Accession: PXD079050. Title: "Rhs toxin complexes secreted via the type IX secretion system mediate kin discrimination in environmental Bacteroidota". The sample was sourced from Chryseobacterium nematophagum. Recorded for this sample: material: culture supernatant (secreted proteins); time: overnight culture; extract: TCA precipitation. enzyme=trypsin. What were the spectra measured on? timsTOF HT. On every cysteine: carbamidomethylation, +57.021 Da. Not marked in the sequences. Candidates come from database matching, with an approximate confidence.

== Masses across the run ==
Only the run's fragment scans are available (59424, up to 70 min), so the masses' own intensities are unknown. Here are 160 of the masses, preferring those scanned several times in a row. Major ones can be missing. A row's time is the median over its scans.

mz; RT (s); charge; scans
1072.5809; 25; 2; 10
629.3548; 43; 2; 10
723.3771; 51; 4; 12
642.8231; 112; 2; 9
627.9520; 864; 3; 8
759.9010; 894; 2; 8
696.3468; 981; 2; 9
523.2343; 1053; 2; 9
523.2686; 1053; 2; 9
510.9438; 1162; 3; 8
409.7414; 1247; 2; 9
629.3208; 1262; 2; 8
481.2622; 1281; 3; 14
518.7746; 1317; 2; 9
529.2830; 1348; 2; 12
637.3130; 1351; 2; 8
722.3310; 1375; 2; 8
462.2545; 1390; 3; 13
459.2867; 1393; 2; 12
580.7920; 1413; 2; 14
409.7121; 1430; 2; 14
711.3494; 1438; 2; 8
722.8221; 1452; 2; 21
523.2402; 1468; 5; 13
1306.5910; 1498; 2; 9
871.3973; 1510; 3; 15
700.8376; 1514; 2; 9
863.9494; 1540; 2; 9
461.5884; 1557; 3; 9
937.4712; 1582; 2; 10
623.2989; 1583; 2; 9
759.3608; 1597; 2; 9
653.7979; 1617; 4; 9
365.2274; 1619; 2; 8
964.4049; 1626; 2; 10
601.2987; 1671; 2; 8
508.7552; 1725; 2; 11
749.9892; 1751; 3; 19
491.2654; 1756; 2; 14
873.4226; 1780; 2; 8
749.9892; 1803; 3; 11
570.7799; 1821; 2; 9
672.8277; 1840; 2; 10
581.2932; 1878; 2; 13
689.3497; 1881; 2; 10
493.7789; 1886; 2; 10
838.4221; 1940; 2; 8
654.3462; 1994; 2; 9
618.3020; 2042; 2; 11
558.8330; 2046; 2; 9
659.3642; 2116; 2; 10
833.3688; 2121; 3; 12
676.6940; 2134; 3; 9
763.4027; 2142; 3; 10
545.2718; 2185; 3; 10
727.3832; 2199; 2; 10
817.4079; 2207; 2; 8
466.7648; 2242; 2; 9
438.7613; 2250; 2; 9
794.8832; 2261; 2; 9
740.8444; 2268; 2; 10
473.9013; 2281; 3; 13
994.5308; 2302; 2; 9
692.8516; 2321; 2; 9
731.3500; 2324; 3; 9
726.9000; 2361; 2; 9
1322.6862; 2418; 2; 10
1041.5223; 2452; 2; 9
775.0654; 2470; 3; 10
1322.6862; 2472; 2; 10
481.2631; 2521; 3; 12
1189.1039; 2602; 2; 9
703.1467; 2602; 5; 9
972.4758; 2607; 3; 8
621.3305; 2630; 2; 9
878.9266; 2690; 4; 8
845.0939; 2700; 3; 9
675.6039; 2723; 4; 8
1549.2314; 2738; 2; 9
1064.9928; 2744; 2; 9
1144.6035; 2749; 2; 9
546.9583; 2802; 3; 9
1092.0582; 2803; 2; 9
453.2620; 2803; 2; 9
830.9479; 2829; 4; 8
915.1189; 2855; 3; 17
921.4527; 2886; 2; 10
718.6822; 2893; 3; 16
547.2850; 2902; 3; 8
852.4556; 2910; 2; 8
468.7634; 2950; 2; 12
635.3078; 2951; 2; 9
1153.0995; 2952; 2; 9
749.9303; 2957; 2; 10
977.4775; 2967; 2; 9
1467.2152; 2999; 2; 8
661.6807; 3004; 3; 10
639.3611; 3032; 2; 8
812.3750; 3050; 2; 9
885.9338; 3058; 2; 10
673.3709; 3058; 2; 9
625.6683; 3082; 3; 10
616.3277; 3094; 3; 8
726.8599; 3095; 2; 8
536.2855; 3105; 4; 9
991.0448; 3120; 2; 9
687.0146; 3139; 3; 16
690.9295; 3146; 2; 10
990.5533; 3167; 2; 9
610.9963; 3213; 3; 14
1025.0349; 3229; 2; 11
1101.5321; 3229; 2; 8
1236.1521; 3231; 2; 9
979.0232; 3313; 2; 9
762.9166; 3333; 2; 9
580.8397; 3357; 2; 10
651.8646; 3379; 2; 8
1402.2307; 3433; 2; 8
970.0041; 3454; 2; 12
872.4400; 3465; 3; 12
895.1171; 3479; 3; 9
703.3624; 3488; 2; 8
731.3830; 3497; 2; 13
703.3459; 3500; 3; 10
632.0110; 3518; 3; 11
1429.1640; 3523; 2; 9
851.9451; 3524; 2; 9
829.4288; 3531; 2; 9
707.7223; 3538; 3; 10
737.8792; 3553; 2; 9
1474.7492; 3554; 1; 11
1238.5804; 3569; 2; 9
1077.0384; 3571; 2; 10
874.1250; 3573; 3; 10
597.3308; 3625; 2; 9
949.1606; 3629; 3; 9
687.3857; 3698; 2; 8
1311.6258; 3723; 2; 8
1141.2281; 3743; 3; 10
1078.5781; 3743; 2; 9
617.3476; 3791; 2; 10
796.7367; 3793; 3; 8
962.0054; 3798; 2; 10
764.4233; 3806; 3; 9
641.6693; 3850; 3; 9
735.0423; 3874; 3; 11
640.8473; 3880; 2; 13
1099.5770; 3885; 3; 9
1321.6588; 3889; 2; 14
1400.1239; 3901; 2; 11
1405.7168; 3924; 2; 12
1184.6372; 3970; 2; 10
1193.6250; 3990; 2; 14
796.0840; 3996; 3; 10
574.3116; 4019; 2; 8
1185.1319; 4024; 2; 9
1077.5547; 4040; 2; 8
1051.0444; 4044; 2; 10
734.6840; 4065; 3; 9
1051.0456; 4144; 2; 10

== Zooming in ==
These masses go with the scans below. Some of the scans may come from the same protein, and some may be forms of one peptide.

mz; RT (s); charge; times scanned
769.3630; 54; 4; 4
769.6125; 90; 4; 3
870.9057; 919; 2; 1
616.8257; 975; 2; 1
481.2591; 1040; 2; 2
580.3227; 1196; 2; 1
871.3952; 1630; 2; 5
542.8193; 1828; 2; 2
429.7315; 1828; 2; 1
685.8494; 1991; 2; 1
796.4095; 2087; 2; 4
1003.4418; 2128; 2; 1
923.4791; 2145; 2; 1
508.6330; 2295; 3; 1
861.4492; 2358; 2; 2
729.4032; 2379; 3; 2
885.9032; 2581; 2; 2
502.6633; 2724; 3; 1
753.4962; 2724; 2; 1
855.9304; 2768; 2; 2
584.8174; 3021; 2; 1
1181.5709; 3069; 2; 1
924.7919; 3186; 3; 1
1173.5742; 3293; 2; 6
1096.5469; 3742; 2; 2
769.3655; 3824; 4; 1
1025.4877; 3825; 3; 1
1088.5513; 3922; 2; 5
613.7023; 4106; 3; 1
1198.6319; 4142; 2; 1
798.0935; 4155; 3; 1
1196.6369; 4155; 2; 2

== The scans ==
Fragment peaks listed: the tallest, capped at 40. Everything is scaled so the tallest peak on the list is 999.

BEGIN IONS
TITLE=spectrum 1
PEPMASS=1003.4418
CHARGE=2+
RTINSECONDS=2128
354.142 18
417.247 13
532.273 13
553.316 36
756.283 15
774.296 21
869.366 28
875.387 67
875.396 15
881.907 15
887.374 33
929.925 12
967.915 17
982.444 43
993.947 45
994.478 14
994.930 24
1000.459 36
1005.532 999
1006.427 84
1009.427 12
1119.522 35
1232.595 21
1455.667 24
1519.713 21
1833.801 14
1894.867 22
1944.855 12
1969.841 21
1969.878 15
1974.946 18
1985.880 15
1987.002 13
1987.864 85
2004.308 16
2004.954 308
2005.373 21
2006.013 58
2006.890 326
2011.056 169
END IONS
Candidate peptides:
1. ENQESGELIMDNNDLER [90%]
Protein: Large ribosomal subunit assembly factor BipA (typA, A0A3M7L8W5)
Ion assignments:
354.142 b3-H2O
417.247 y3
532.273 y4
756.283 b7-H2O
774.296 b7
869.366 b8-H2O
875.387 y7
881.907 y15 2+
887.374 b8
929.925 y16-H2O 2+
982.444 b9-H2O
994.930 parent-NH3 2+
1000.459 b9
1006.427 y8
1119.522 y9
1232.595 y10

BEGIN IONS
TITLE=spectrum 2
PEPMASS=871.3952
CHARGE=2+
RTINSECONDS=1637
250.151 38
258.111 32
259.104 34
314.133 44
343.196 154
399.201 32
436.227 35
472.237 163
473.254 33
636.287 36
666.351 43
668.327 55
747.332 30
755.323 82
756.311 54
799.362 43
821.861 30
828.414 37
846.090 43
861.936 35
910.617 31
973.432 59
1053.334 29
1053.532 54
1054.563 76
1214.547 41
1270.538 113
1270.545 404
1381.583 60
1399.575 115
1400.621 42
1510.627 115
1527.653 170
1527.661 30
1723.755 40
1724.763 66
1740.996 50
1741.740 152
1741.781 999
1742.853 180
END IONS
Candidate peptides:
1. VDKEN(+0.98)CRPDEVHDK [35%]
2. another sequence or form [65%]
Protein: Large ribosomal subunit assembly factor BipA (typA, A0A3M7L8W5), if the peptide is right
Ion assignments:
343.196 b3
399.201 y3
472.237 b4
755.323 y12-H2O 2+
821.861 y13 2+
1270.545 y10
1381.583 y11-H2O
1399.575 y11
1510.627 y12-NH3
1527.661 y12
1741.781 parent

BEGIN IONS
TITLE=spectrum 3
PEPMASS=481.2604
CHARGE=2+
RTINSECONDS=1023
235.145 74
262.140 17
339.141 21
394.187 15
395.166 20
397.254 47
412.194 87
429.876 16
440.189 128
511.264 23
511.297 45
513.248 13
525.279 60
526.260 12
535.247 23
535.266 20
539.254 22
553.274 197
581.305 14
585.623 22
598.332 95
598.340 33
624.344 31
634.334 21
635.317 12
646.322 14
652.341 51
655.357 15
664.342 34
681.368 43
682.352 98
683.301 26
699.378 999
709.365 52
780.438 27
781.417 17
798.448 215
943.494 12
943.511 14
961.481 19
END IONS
Candidate peptides:
1. YVTSNHLK [99%]
Protein: Large ribosomal subunit assembly factor BipA (typA, A0A3M7L8W5)
Ion assignments:
235.145 a2
339.141 int. SNH
397.254 y3
440.189 int. TSNH
511.297 y4
581.305 y5-NH3
598.332 y5
681.368 y6-H2O
682.352 y6-NH3
699.378 y6
780.438 y7-H2O
781.417 y7-NH3
798.448 y7

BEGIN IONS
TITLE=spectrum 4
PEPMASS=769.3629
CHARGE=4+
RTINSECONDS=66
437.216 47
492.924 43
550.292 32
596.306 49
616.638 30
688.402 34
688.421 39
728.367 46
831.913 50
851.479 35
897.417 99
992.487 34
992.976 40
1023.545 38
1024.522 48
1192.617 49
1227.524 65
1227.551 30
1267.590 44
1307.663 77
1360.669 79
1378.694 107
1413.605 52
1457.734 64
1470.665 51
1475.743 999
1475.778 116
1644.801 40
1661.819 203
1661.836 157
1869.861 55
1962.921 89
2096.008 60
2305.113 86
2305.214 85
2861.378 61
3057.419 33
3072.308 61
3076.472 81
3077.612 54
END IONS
Candidate peptides:
1. DLHALMTDSQDWWPADFGHYGPLFVR [90%]
Protein: Catalase-peroxidase (katG, A0A3M7L902)
Ion assignments:
437.216 b4
550.292 b5
616.638 y15 3+
688.421 y6
851.479 y7
897.417 b8
1192.617 y10
1227.524 b11
1307.663 y11
1360.669 y12-H2O
1378.694 y12
1413.605 b12
1457.734 y13-H2O
1475.743 y13
1644.801 y14-NH3
1661.819 y14
1962.921 y16

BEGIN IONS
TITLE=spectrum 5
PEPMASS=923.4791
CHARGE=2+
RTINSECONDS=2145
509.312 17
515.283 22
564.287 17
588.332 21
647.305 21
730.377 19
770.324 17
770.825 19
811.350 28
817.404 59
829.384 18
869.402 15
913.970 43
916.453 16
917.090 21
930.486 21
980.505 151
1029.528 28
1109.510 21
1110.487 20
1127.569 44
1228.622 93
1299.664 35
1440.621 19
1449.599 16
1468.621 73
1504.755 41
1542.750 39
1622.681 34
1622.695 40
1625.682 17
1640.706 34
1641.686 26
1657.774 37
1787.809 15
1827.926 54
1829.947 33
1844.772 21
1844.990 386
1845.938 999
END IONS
Candidate peptides:
1. GSLKESQWIGLAQEGDK [90%]
Protein: Large ribosomal subunit assembly factor BipA (typA, A0A3M7L8W5)
Ion assignments:
515.283 b5
647.305 y6
730.377 b7
817.404 y8
916.453 b8
930.486 y9
1029.528 b9
1845.938 parent

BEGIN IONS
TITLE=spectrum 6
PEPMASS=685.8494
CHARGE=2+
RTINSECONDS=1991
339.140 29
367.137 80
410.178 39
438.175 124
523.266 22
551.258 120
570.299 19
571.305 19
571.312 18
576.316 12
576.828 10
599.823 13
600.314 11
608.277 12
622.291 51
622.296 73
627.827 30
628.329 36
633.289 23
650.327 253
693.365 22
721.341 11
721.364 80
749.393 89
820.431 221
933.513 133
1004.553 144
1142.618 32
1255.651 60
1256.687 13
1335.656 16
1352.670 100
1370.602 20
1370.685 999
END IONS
Candidate peptides:
1. DGGHAIAVPFSSGR [99%]
Protein: Catalase-peroxidase (katG, A0A3M7L902)
Ion assignments:
339.140 a4
367.137 b4
410.178 a5
438.175 b5
523.266 a6
551.258 b6
571.312 y11 2+
599.823 y12 2+
622.296 b7
628.329 y13 2+
650.327 y6
693.365 a8
721.364 b8
749.393 y7
820.431 y8
933.513 y9
1004.553 y10
1255.651 y13
1370.685 parent

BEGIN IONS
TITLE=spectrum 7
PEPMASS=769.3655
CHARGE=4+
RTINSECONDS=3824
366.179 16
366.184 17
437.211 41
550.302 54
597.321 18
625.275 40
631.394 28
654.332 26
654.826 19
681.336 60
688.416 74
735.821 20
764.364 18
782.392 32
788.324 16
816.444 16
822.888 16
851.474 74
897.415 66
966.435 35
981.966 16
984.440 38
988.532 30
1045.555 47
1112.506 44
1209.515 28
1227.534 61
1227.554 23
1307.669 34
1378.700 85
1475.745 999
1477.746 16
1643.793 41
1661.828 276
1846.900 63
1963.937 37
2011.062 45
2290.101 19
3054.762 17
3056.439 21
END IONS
The same precursor as scan 4, but 63 min later. Recurring here: scan 4's b8, b11, y6, y7, y11, y12, y13 and y14.
Candidate peptides:
1. DLHALMTDSQDWWPADFGHYGPLFVR [99%]
Protein: Catalase-peroxidase (katG, A0A3M7L902)
Ion assignments:
366.179 b3
437.211 b4
550.302 b5
625.275 int. PADFGH
631.394 y5
654.332 y11 2+
681.336 b6
688.416 y6
764.364 b7-H2O
782.392 b7
822.888 y14-NH3 2+
851.474 y7
897.415 b8
966.435 b9-H2O
981.966 y16 2+
984.440 b9
988.532 y8
1045.555 y9
1112.506 b10
1209.515 b11-H2O
1227.534 b11
1307.669 y11
1378.700 y12
1475.745 y13
1643.793 y14-H2O
1661.828 y14

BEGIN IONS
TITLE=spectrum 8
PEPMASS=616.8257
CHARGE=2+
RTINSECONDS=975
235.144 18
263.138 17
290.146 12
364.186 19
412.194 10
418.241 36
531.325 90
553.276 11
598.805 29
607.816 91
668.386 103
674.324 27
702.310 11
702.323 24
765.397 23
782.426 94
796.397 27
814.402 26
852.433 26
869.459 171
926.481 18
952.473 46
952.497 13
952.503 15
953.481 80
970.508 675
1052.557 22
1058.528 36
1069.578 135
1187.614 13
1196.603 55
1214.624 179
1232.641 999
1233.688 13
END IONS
Compared with scan 3, this peptide measures about 271.13 Da heavier. Moved by the same mass: that scan's y3 to 668.386 (y5 here), y4 to 782.426 (y6 here), y5 to 869.459 (y7 here), y6 to 970.508 (y8 here), y7 to 1069.578 (y9 here).
Candidate peptides:
1. YVTSNHLKDR [99%]
Protein: Large ribosomal subunit assembly factor BipA (typA, A0A3M7L8W5)
Ion assignments:
235.144 a2
263.138 b2
290.146 y2
364.186 b3
418.241 y3
531.325 y4
607.816 parent-H2O 2+
668.386 y5
674.324 a6
702.323 b6
765.397 y6-NH3
782.426 y6
852.433 y7-NH3
869.459 y7
926.481 b8-NH3
952.497 y8-H2O
953.481 y8-NH3
970.508 y8
1052.557 y9-NH3
1058.528 b9
1069.578 y9
1232.641 parent

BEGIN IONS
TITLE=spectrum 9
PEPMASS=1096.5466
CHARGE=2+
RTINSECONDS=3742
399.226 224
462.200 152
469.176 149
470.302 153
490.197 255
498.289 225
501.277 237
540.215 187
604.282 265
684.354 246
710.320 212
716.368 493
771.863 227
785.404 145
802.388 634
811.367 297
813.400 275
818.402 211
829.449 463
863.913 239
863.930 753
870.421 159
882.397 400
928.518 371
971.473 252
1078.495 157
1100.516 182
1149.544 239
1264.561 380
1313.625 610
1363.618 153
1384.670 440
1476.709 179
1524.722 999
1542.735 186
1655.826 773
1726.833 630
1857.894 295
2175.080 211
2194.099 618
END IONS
Candidate peptides:
1. M(+15.99)ADGVLLLVDAFEGPM(+15.99)PQTR [90%]
Protein: Large ribosomal subunit assembly factor BipA (typA, A0A3M7L8W5)
Ion assignments:
399.226 int. LVDA
462.200 a5
490.197 b5
501.277 y4
716.368 b7
802.388 y7
829.449 b8
928.518 b9
1078.495 y9
1149.544 y10
1264.561 y11
1363.618 y12
1476.709 y13

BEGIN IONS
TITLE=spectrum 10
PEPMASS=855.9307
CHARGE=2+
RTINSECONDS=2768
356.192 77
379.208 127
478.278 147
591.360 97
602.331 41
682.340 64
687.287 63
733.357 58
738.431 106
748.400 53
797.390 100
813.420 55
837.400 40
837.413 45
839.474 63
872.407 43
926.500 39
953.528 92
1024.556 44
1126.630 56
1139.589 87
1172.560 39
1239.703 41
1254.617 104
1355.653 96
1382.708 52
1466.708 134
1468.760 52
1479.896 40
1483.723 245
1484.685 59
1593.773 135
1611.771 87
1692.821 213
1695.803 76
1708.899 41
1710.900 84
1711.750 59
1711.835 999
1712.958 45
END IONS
Candidate peptides:
1. VQQTDDANTFLVFGR [99%]
Protein: Large ribosomal subunit assembly factor BipA (typA, A0A3M7L8W5)
Ion assignments:
356.192 b3
379.208 y3
478.278 y4
591.360 y5
687.287 b6
733.357 y13-H2O 2+
738.431 y6
797.390 y14-H2O 2+
839.474 y7
953.528 y8
1024.556 y9
1139.589 y10
1254.617 y11
1355.653 y12
1466.708 y13-NH3
1483.723 y13
1593.773 y14-H2O
1611.771 y14

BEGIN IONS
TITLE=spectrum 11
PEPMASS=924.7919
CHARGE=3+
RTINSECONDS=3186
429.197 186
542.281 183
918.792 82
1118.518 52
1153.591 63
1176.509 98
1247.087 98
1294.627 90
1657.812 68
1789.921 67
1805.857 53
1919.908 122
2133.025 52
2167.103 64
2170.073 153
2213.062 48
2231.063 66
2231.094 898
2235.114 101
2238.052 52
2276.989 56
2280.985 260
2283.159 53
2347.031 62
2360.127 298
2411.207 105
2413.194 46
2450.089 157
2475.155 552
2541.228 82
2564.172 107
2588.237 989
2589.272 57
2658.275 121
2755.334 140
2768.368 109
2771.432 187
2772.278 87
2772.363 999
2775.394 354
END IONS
Candidate peptides:
1. LAIDEPTLNM(+15.99)TFSINNSPFFGKDGK [90%]
Protein: Large ribosomal subunit assembly factor BipA (typA, A0A3M7L8W5)
Ion assignments:
429.197 int. AIDE
542.281 b5
918.792 parent-H2O 3+
1294.627 y23 2+
1805.857 y16
1919.908 y17
2213.062 y20-H2O
2231.094 y20
2360.127 y21
2475.155 y22
2588.237 y23
2772.363 parent

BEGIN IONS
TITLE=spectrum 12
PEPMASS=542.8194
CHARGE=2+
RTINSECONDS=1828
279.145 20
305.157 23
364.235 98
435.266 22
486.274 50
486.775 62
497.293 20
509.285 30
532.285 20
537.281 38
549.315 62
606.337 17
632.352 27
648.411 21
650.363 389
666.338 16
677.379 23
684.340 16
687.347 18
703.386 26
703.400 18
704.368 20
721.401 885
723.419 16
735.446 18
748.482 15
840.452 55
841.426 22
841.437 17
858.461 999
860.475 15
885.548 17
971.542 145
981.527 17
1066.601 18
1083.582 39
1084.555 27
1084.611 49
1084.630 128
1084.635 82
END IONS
Candidate peptides:
1. IIHATNIFR [99%]
Protein: Large ribosomal subunit assembly factor BipA (typA, A0A3M7L8W5)
Ion assignments:
364.235 b3
486.274 y8 2+
532.285 y4-NH3
549.315 y4
632.352 b6-H2O
650.363 b6
703.386 y6-H2O
704.368 y6-NH3
721.401 y6
840.452 y7-H2O
841.437 y7-NH3
858.461 y7
971.542 y8
1084.630 parent

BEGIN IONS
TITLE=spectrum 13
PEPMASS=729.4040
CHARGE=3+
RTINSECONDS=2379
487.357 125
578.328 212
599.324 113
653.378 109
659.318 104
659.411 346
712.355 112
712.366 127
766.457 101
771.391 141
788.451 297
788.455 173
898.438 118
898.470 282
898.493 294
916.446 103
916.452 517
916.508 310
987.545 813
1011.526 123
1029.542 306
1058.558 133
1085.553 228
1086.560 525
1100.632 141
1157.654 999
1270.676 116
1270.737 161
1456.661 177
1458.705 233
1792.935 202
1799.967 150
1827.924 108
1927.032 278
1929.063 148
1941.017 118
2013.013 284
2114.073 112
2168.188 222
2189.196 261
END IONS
Compared with scan 5, this peptide measures about 340.25 Da heavier. Recurring here: that scan's b8 and b9. Moved by the same mass: that scan's y6 to 987.545 (y9 here), y8 to 1157.654 (y11 here), y9 to 1270.737 (y12 here).
Candidate peptides:
1. GSLKESQWIGLAQEGDKIVK [99%]
Protein: Large ribosomal subunit assembly factor BipA (typA, A0A3M7L8W5)
Ion assignments:
487.357 y4
659.411 y6
712.366 b7-H2O
788.451 y7
898.438 b8-H2O
898.493 y8-H2O
916.452 b8
916.508 y8
987.545 y9
1011.526 b9-H2O
1029.542 b9
1058.558 a10
1086.560 b10
1100.632 y10
1157.654 y11
1270.676 b12
1270.737 y12
1827.924 b17
1929.063 y17
1941.017 b18

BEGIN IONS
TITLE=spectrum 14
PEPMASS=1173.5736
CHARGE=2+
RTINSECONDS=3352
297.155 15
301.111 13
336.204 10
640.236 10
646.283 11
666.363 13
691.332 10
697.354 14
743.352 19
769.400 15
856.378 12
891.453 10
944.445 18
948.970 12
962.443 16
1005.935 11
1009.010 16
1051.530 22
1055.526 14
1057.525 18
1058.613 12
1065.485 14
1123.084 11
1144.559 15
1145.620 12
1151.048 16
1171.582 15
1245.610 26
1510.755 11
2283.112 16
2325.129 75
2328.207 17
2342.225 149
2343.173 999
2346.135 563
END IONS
Candidate peptides:
1. VEEGSLQMQVTSLDYSSFLGR [90%]
Protein: Large ribosomal subunit assembly factor BipA (typA, A0A3M7L8W5)
Ion assignments:
666.363 y6
743.352 b7
856.378 b8-H2O
944.445 y8
1057.525 y9
1144.559 y10
1245.610 y11
2346.135 parent

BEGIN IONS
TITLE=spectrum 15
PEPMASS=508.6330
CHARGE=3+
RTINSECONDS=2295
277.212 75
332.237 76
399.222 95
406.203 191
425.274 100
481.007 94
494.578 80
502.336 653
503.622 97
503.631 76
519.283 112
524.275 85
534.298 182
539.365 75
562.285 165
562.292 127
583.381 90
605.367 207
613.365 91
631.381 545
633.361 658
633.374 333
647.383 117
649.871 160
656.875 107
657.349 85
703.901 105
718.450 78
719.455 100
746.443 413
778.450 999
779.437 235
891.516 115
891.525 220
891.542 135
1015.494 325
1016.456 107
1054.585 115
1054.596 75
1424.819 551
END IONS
Candidate peptides:
1. VKELYIFEGLGKK [99%]
Protein: Large ribosomal subunit assembly factor BipA (typA, A0A3M7L8W5)
Ion assignments:
502.336 y5
519.283 y9-NH3 2+
534.298 int. KELY
605.367 a5
613.365 y6-H2O
631.381 y6
633.361 b5
703.901 y12-H2O 2+
718.450 a6
746.443 b6
778.450 y7
891.525 y8
1054.596 y9
1424.819 y12

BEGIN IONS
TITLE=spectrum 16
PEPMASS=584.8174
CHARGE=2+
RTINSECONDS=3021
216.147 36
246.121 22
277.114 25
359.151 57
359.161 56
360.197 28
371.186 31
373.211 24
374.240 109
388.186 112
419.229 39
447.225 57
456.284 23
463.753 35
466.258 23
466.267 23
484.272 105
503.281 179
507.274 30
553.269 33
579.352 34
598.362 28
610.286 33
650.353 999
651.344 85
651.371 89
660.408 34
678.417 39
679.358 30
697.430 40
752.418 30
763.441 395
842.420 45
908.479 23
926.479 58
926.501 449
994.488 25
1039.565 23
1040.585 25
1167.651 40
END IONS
Candidate peptides:
1. ELYIFEGLGK [99%]
Protein: Large ribosomal subunit assembly factor BipA (typA, A0A3M7L8W5)
Ion assignments:
373.211 y7-H2O 2+
374.240 y4
388.186 b3-H2O
447.225 int. IFEG
463.753 y8 2+
503.281 y5
553.269 int. YIFE
650.353 y6
763.441 y7
908.479 y8-H2O
926.501 y8

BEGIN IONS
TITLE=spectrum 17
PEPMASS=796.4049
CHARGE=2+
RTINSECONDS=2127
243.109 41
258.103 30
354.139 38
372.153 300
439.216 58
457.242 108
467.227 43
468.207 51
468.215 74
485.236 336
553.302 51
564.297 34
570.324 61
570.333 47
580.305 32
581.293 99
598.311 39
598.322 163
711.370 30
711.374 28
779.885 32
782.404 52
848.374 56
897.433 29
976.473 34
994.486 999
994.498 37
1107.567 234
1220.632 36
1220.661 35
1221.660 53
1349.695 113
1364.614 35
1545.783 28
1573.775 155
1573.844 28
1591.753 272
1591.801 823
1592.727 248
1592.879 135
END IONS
Candidate peptides:
1. NGAEIIPDAFDSSKK [99%]
Protein: Catalase-peroxidase (katG, A0A3M7L902)
Ion assignments:
243.109 b3
354.139 b4-H2O
372.153 b4
457.242 a5
467.227 b5-H2O
468.207 b5-NH3
485.236 b5
564.297 y5
570.324 a6
580.305 b6-H2O
581.293 b6-NH3
598.322 b6
711.370 y6
782.404 y7
897.433 y8
976.473 y9-H2O
994.486 y9
1107.567 y10
1220.661 y11
1221.660 y11 M+1
1349.695 y12
1591.801 parent

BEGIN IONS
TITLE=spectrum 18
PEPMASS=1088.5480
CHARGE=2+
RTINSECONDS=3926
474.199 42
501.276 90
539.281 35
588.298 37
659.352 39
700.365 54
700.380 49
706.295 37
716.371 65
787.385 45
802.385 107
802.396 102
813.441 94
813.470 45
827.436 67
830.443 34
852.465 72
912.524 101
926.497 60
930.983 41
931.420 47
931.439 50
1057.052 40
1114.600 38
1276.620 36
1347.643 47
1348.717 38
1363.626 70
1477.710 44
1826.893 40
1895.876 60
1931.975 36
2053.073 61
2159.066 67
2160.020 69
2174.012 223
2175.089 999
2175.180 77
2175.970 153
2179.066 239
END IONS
Against scan 9, the neutral mass is about 16.00 Da lighter. The peaks in common include that scan's y4, y7 and y12. Shifted by that mass: scan 9's b5 to 474.199, b7 to 700.365, b8 to 813.441, b9 to 912.524.
Candidate peptides:
1. MADGVLLLVDAFEGPM(+15.99)PQTR [90%]
Protein: Large ribosomal subunit assembly factor BipA (typA, A0A3M7L8W5)
Ion assignments:
474.199 b5
501.276 y4
700.365 b7
802.385 y7
813.441 b8
912.524 b9
931.439 y8
1363.626 y12

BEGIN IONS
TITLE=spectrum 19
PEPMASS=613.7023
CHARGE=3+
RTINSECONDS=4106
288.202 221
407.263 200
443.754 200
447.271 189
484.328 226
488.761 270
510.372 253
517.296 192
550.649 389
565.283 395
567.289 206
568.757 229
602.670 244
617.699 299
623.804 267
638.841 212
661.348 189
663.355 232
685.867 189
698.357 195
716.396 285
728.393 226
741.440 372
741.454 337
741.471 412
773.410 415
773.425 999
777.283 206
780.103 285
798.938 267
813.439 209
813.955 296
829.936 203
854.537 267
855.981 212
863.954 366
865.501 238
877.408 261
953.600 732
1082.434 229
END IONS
Candidate peptides:
1. KISLADLIVLGGNVAVEK [90%]
Protein: Catalase-peroxidase (katG, A0A3M7L902)
Ion assignments:
443.754 y9 2+
716.396 y7
741.454 b7
773.410 y8
854.537 b8
953.600 b9

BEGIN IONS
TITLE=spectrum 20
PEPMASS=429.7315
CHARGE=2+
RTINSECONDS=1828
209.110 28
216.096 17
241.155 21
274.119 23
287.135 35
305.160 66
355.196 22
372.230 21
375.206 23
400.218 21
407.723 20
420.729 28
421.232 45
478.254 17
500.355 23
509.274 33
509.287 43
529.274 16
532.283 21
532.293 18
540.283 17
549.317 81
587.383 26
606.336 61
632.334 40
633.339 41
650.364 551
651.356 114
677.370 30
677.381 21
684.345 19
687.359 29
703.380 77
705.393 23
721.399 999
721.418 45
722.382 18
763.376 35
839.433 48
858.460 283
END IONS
Candidate peptides:
1. HATNIFR [98%]
Protein: Large ribosomal subunit assembly factor BipA (typA, A0A3M7L8W5)
Ion assignments:
216.096 int. TN
287.135 int. ATN
305.160 y2-NH3
375.206 int. NIF
400.218 int. ATNI
420.729 parent-H2O 2+
532.283 y4-NH3
549.317 y4
633.339 y5-NH3
650.364 y5
684.345 b6
703.380 y6-H2O
721.399 y6
858.460 parent

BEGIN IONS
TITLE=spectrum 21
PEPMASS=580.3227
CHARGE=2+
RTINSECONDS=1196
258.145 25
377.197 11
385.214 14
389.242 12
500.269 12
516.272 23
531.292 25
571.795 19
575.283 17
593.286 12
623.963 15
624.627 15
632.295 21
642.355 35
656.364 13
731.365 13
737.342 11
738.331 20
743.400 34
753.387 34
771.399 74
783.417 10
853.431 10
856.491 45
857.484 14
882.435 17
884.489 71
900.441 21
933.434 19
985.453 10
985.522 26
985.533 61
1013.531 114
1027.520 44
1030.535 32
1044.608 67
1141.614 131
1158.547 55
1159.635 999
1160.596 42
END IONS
Candidate peptides:
1. DRLEKELEK [99%]
Protein: Large ribosomal subunit assembly factor BipA (typA, A0A3M7L8W5)
Ion assignments:
258.145 y2-H2O
377.197 b6-H2O 2+
385.214 b3
389.242 y3
500.269 y4-H2O
571.795 parent-NH3 2+
642.355 b5
753.387 b6-H2O
771.399 b6
856.491 a7
884.489 b7
985.533 a8
1013.531 b8
1044.608 y8
1159.635 parent

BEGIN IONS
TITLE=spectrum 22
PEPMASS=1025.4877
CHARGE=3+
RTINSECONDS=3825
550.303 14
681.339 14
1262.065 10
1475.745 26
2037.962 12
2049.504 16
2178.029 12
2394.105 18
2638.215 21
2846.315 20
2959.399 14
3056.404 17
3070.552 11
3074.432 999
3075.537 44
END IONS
The same neutral mass as scan 7, in a different charge state and at about the same time. Recurring here: scan 7's b5, b6 and y13.
Candidate peptides:
1. DLHALMTDSQDWWPADFGHYGPLFVR [90%]
Protein: Catalase-peroxidase (katG, A0A3M7L902)
Ion assignments:
550.303 b5
681.339 b6
1475.745 y13
2178.029 y18
2394.105 y20
2638.215 y22
2846.315 y24
2959.399 y25
3074.432 parent

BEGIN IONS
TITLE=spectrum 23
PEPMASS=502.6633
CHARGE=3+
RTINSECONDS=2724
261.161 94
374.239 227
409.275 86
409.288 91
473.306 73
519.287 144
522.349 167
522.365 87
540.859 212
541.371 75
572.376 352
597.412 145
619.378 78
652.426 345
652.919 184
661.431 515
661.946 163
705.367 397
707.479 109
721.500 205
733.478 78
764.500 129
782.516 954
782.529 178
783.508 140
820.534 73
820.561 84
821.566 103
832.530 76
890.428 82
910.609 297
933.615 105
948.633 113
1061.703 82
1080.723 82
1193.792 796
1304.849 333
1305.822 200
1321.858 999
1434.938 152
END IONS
Candidate peptides:
1. ALQLGLKPIVVINK [99%]
Protein: Large ribosomal subunit assembly factor BipA (typA, A0A3M7L8W5)
Ion assignments:
261.161 y2
374.239 y3
473.306 y4
522.365 int. PIVVI
540.859 y10 2+
572.376 y5
652.919 y12-NH3 2+
661.431 y12 2+
782.516 y7
910.609 y8
1080.723 y10
1193.792 y11
1321.858 y12
1434.938 y13

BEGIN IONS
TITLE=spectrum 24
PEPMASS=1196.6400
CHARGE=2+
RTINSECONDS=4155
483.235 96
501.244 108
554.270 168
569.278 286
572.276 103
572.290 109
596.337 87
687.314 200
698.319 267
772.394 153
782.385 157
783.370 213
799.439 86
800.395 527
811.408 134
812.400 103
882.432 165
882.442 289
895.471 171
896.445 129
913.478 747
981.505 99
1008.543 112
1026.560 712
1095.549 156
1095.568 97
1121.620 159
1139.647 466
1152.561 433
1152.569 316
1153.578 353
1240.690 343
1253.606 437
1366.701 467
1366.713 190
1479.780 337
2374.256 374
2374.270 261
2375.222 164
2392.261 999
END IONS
Candidate peptides:
1. NISWADLLILTGNVALESMGFK [99%]
Protein: Catalase-peroxidase (katG, A0A3M7L902)
Ion assignments:
483.235 b4-H2O
501.244 b4
554.270 b5-H2O
569.278 y5
572.276 b5
687.314 b6
698.319 y6
772.394 a7
782.385 b7-H2O
783.370 b7-NH3
800.395 b7
811.408 y7
882.442 y8
895.471 b8-H2O
896.445 b8-NH3
913.478 b8
981.505 y9
1008.543 b9-H2O
1026.560 b9
1095.549 y10
1121.620 b10-H2O
1139.647 b10
1152.569 y11
1153.578 y11 M+1
1240.690 b11
1253.606 y12
1366.701 y13
1479.780 y14
2392.261 parent

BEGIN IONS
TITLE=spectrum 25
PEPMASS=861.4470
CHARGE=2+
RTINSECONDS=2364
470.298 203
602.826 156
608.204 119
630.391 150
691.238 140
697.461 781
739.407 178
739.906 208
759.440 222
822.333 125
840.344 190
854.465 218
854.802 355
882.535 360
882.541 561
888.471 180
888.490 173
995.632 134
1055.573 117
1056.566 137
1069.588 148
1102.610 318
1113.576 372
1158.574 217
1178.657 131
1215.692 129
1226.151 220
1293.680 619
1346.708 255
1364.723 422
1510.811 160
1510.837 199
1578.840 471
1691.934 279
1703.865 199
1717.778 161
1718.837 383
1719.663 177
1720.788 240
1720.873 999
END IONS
Candidate peptides:
1. EGYEM(+15.99)TIGQPQVILK [60%]
2. another sequence or form [40%]
Protein: Large ribosomal subunit assembly factor BipA (typA, A0A3M7L8W5), if the peptide is right
Ion assignments:
608.204 b5-H2O
697.461 y6
822.333 b7-H2O
840.344 b7
882.541 y8
995.632 y9
Probable co-eluting peptide: KIIDESGLNVHSAITLEEAANKVK (3+, m/z 860.48): b4 470.298, y6 630.391, y7 759.440, b10 1069.588, y10 1102.610, y11 1215.692, b12 1293.680, b13 1364.723, b15 1578.840, b16 1691.934

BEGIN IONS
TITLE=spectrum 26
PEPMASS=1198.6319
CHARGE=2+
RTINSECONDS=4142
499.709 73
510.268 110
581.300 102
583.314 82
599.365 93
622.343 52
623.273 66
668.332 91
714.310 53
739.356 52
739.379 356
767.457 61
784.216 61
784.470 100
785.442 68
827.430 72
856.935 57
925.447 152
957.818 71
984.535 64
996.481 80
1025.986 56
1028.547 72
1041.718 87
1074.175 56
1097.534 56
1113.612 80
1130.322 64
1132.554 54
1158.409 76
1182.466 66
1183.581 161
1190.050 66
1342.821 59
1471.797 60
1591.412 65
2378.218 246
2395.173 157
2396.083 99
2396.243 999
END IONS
Candidate peptides:
1. IINSGLSVSELVSTAWASASTFR [90%]
Protein: Catalase-peroxidase (katG, A0A3M7L902)
Ion assignments:
510.268 y4
581.300 y5
668.332 y6
739.379 y7
784.470 b8
925.447 y8
996.481 y9
1097.534 y10
1113.612 b11
1471.797 b15
2396.243 parent

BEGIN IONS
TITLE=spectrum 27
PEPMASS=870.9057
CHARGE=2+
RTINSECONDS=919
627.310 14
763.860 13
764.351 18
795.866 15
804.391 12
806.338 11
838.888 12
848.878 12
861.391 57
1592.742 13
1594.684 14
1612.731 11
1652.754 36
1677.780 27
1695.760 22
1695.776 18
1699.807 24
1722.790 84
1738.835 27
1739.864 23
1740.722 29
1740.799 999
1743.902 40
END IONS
Candidate peptides:
1. VDKENCRPDEVHDK [60%]
2. another sequence or form [40%]
Protein: Large ribosomal subunit assembly factor BipA (typA, A0A3M7L8W5), if the peptide is right
Ion assignments:
627.310 y5
763.860 y12 2+
1594.684 b13
1740.799 parent

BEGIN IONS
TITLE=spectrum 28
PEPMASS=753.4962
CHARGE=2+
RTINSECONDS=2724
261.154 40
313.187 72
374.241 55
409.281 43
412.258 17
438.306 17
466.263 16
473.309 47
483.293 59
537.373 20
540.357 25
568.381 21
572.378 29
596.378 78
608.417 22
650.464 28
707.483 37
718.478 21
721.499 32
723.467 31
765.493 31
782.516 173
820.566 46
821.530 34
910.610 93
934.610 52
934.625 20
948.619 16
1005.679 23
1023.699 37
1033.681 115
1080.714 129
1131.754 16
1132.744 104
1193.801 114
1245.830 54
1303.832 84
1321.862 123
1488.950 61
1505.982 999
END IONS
The same neutral mass as scan 23, at another charge and at about the same time. The peaks in common include that scan's y3, y4, y5, y7, y8, y10, y11 and y12.
Candidate peptides:
1. ALQLGLKPIVVINK [99%]
Protein: Large ribosomal subunit assembly factor BipA (typA, A0A3M7L8W5)
Ion assignments:
261.154 y2
313.187 b3
374.241 y3
409.281 int. PIVV
412.258 int. LQLG
438.306 int. KPIV
466.263 b5-NH3
473.309 y4
483.293 b5
568.381 a6
572.378 y5
596.378 b6
765.493 y7-NH3
782.516 y7
821.530 b8
910.610 y8
934.610 b9
1005.679 a10
1023.699 y9
1033.681 b10
1080.714 y10
1132.744 b11
1193.801 y11
1245.830 b12
1321.862 y12
1505.982 parent

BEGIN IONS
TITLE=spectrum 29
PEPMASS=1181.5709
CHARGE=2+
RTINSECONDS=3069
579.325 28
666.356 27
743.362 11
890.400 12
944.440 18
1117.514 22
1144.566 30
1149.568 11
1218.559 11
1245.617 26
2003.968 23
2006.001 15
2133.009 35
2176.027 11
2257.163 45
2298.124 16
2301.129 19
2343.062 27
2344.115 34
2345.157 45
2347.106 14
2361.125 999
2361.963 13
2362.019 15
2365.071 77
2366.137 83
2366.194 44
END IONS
Relative to scan 14, this peptide measures about 15.99 Da heavier. The peaks in common include scan 14's b7, y6, y8, y10 and y11.
Candidate peptides:
1. VEEGSLQM(+15.99)QVTSLDYSSFLGR [90%]
Protein: Large ribosomal subunit assembly factor BipA (typA, A0A3M7L8W5)
Ion assignments:
579.325 y5
666.356 y6
743.362 b7
890.400 b8
944.440 y8
1117.514 b10
1144.566 y10
1149.568 parent-CH4SO 2+
1218.559 b11
1245.617 y11

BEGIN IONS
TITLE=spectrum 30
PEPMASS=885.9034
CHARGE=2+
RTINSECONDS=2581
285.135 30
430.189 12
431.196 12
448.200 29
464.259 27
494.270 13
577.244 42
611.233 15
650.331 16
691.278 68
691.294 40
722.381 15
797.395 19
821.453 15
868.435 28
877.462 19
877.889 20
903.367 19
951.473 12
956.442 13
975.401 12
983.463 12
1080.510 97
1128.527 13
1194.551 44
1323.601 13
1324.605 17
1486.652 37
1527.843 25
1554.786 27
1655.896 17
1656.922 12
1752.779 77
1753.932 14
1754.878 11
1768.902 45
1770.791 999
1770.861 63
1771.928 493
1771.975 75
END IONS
Candidate peptides:
1. HFYENPDAFADAFAR [99%]
Protein: Catalase-peroxidase (katG, A0A3M7L902)
Ion assignments:
285.135 b2
430.189 b3-H2O
448.200 b3
464.259 y4
577.244 b4
650.331 y6
691.278 b5
797.395 y7
868.435 y8
903.367 b7
983.463 y9
1080.510 y10
1194.551 y11
1323.601 y12
1324.605 y12 M+1
1486.652 y13
1770.791 parent

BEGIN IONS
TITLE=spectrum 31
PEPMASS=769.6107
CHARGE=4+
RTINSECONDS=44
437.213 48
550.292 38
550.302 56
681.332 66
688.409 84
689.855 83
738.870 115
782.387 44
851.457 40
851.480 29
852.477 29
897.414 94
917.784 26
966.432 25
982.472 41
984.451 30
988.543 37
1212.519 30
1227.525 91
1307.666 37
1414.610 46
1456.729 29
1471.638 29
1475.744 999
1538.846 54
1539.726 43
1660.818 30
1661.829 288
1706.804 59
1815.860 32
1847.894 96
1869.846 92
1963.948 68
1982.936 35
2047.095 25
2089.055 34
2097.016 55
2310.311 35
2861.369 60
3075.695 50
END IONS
Candidate peptides:
1. DLHALMTDSQDWWPADFGHYGPLFVR at M+1 [55%]
2. DLHALMTDSQ(+0.98)DWWPADFGHYGPLFVR [15%]
3. another sequence or form [30%]
Protein: Catalase-peroxidase (katG, A0A3M7L902), if the peptide is right
Ion assignments (top candidate):
437.213 b4
550.302 b5
681.332 b6
688.409 y6
689.855 y12 2+
782.387 b7
851.480 y7
852.477 y7 M+1
897.414 b8
966.432 b9-H2O
984.451 b9
988.543 y8
1227.525 b11
1307.666 y11
1475.744 y13
1661.829 y14
1847.894 y15

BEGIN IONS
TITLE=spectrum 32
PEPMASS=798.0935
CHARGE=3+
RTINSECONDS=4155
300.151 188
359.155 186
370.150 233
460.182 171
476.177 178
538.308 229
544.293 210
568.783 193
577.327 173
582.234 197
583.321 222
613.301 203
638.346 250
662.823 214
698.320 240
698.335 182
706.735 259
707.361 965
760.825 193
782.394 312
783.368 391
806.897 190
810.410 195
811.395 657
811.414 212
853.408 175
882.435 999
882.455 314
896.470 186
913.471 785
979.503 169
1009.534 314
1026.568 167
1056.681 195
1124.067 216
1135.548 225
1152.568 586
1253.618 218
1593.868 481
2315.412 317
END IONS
The same neutral mass as scan 24, at another charge and at about the same time. The peaks in common include that scan's b8, b9, y6, y7, y8, y11 and y12.
Candidate peptides:
1. NISWADLLILTGNVALESMGFK [90%]
Protein: Catalase-peroxidase (katG, A0A3M7L902)
Ion assignments:
460.182 int. SWAD
698.320 y6
782.394 b7-H2O
783.368 b7-NH3
811.395 y7
882.435 y8
913.471 b8
1009.534 b9-NH3
1026.568 b9
1135.548 y11-NH3
1152.568 y11
1253.618 y12

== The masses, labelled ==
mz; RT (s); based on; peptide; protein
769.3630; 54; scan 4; DLHALMTDSQDWWPADFGHYGPLFVR; katG
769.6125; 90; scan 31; DLHALMTDSQDWWPADFGHYGPLFVR at M+1 (uncertain); katG, if the peptide is right
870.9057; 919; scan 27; VDKENCRPDEVHDK (uncertain); typA, if the peptide is right
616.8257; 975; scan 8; YVTSNHLKDR; typA
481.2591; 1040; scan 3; YVTSNHLK; typA
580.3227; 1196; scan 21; DRLEKELEK; typA
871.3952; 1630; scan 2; VDKEN(+0.98)CRPDEVHDK (only a guess); typA, if the peptide is right
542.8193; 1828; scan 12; IIHATNIFR; typA
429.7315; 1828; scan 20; HATNIFR; typA
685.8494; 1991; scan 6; DGGHAIAVPFSSGR; katG
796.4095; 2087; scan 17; NGAEIIPDAFDSSKK; katG
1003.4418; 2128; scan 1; ENQESGELIMDNNDLER; typA
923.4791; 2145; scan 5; GSLKESQWIGLAQEGDK; typA
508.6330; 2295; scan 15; VKELYIFEGLGKK; typA
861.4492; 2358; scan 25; EGYEM(+15.99)TIGQPQVILK (uncertain); typA, if the peptide is right
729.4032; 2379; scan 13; GSLKESQWIGLAQEGDKIVK; typA
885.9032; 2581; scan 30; HFYENPDAFADAFAR; katG
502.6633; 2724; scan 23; ALQLGLKPIVVINK; typA
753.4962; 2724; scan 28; ALQLGLKPIVVINK; typA
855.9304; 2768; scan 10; VQQTDDANTFLVFGR; typA
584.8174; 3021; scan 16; ELYIFEGLGK; typA
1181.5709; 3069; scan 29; VEEGSLQM(+15.99)QVTSLDYSSFLGR; typA
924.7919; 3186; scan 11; LAIDEPTLNM(+15.99)TFSINNSPFFGKDGK; typA
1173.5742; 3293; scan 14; VEEGSLQMQVTSLDYSSFLGR; typA
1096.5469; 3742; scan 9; M(+15.99)ADGVLLLVDAFEGPM(+15.99)PQTR; typA
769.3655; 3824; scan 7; DLHALMTDSQDWWPADFGHYGPLFVR; katG
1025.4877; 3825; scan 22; DLHALMTDSQDWWPADFGHYGPLFVR; katG
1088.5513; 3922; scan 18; MADGVLLLVDAFEGPM(+15.99)PQTR; typA
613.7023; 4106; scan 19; KISLADLIVLGGNVAVEK; katG
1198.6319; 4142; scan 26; IINSGLSVSELVSTAWASASTFR; katG
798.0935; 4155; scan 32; NISWADLLILTGNVALESMGFK; katG
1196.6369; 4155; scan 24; NISWADLLILTGNVALESMGFK; katG

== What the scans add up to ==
- Scans 1, 3, 5, 8, 9, 10, 11, 12, 13, 14, 15, 16, 18, 20, 21, 23, 28 and 29: 15 peptides of Large ribosomal subunit assembly factor BipA (typA, A0A3M7L8W5). These scans cover residues 24-49, 90-109, 115-128, 197-217, 226-245, 248-260, 297-338 and 344-358 of its 600 residues. Scans 2, 25 and 27 may belong here too.
- Scans 4, 6, 7, 17, 19, 22, 24, 26, 30 and 32: 7 peptides of Catalase-peroxidase (katG, A0A3M7L902). These scans cover residues 74-99, 153-174, 377-391, 415-429, 481-503, 555-572 and 576-589 of its 759 residues. Scan 31 may belong here too.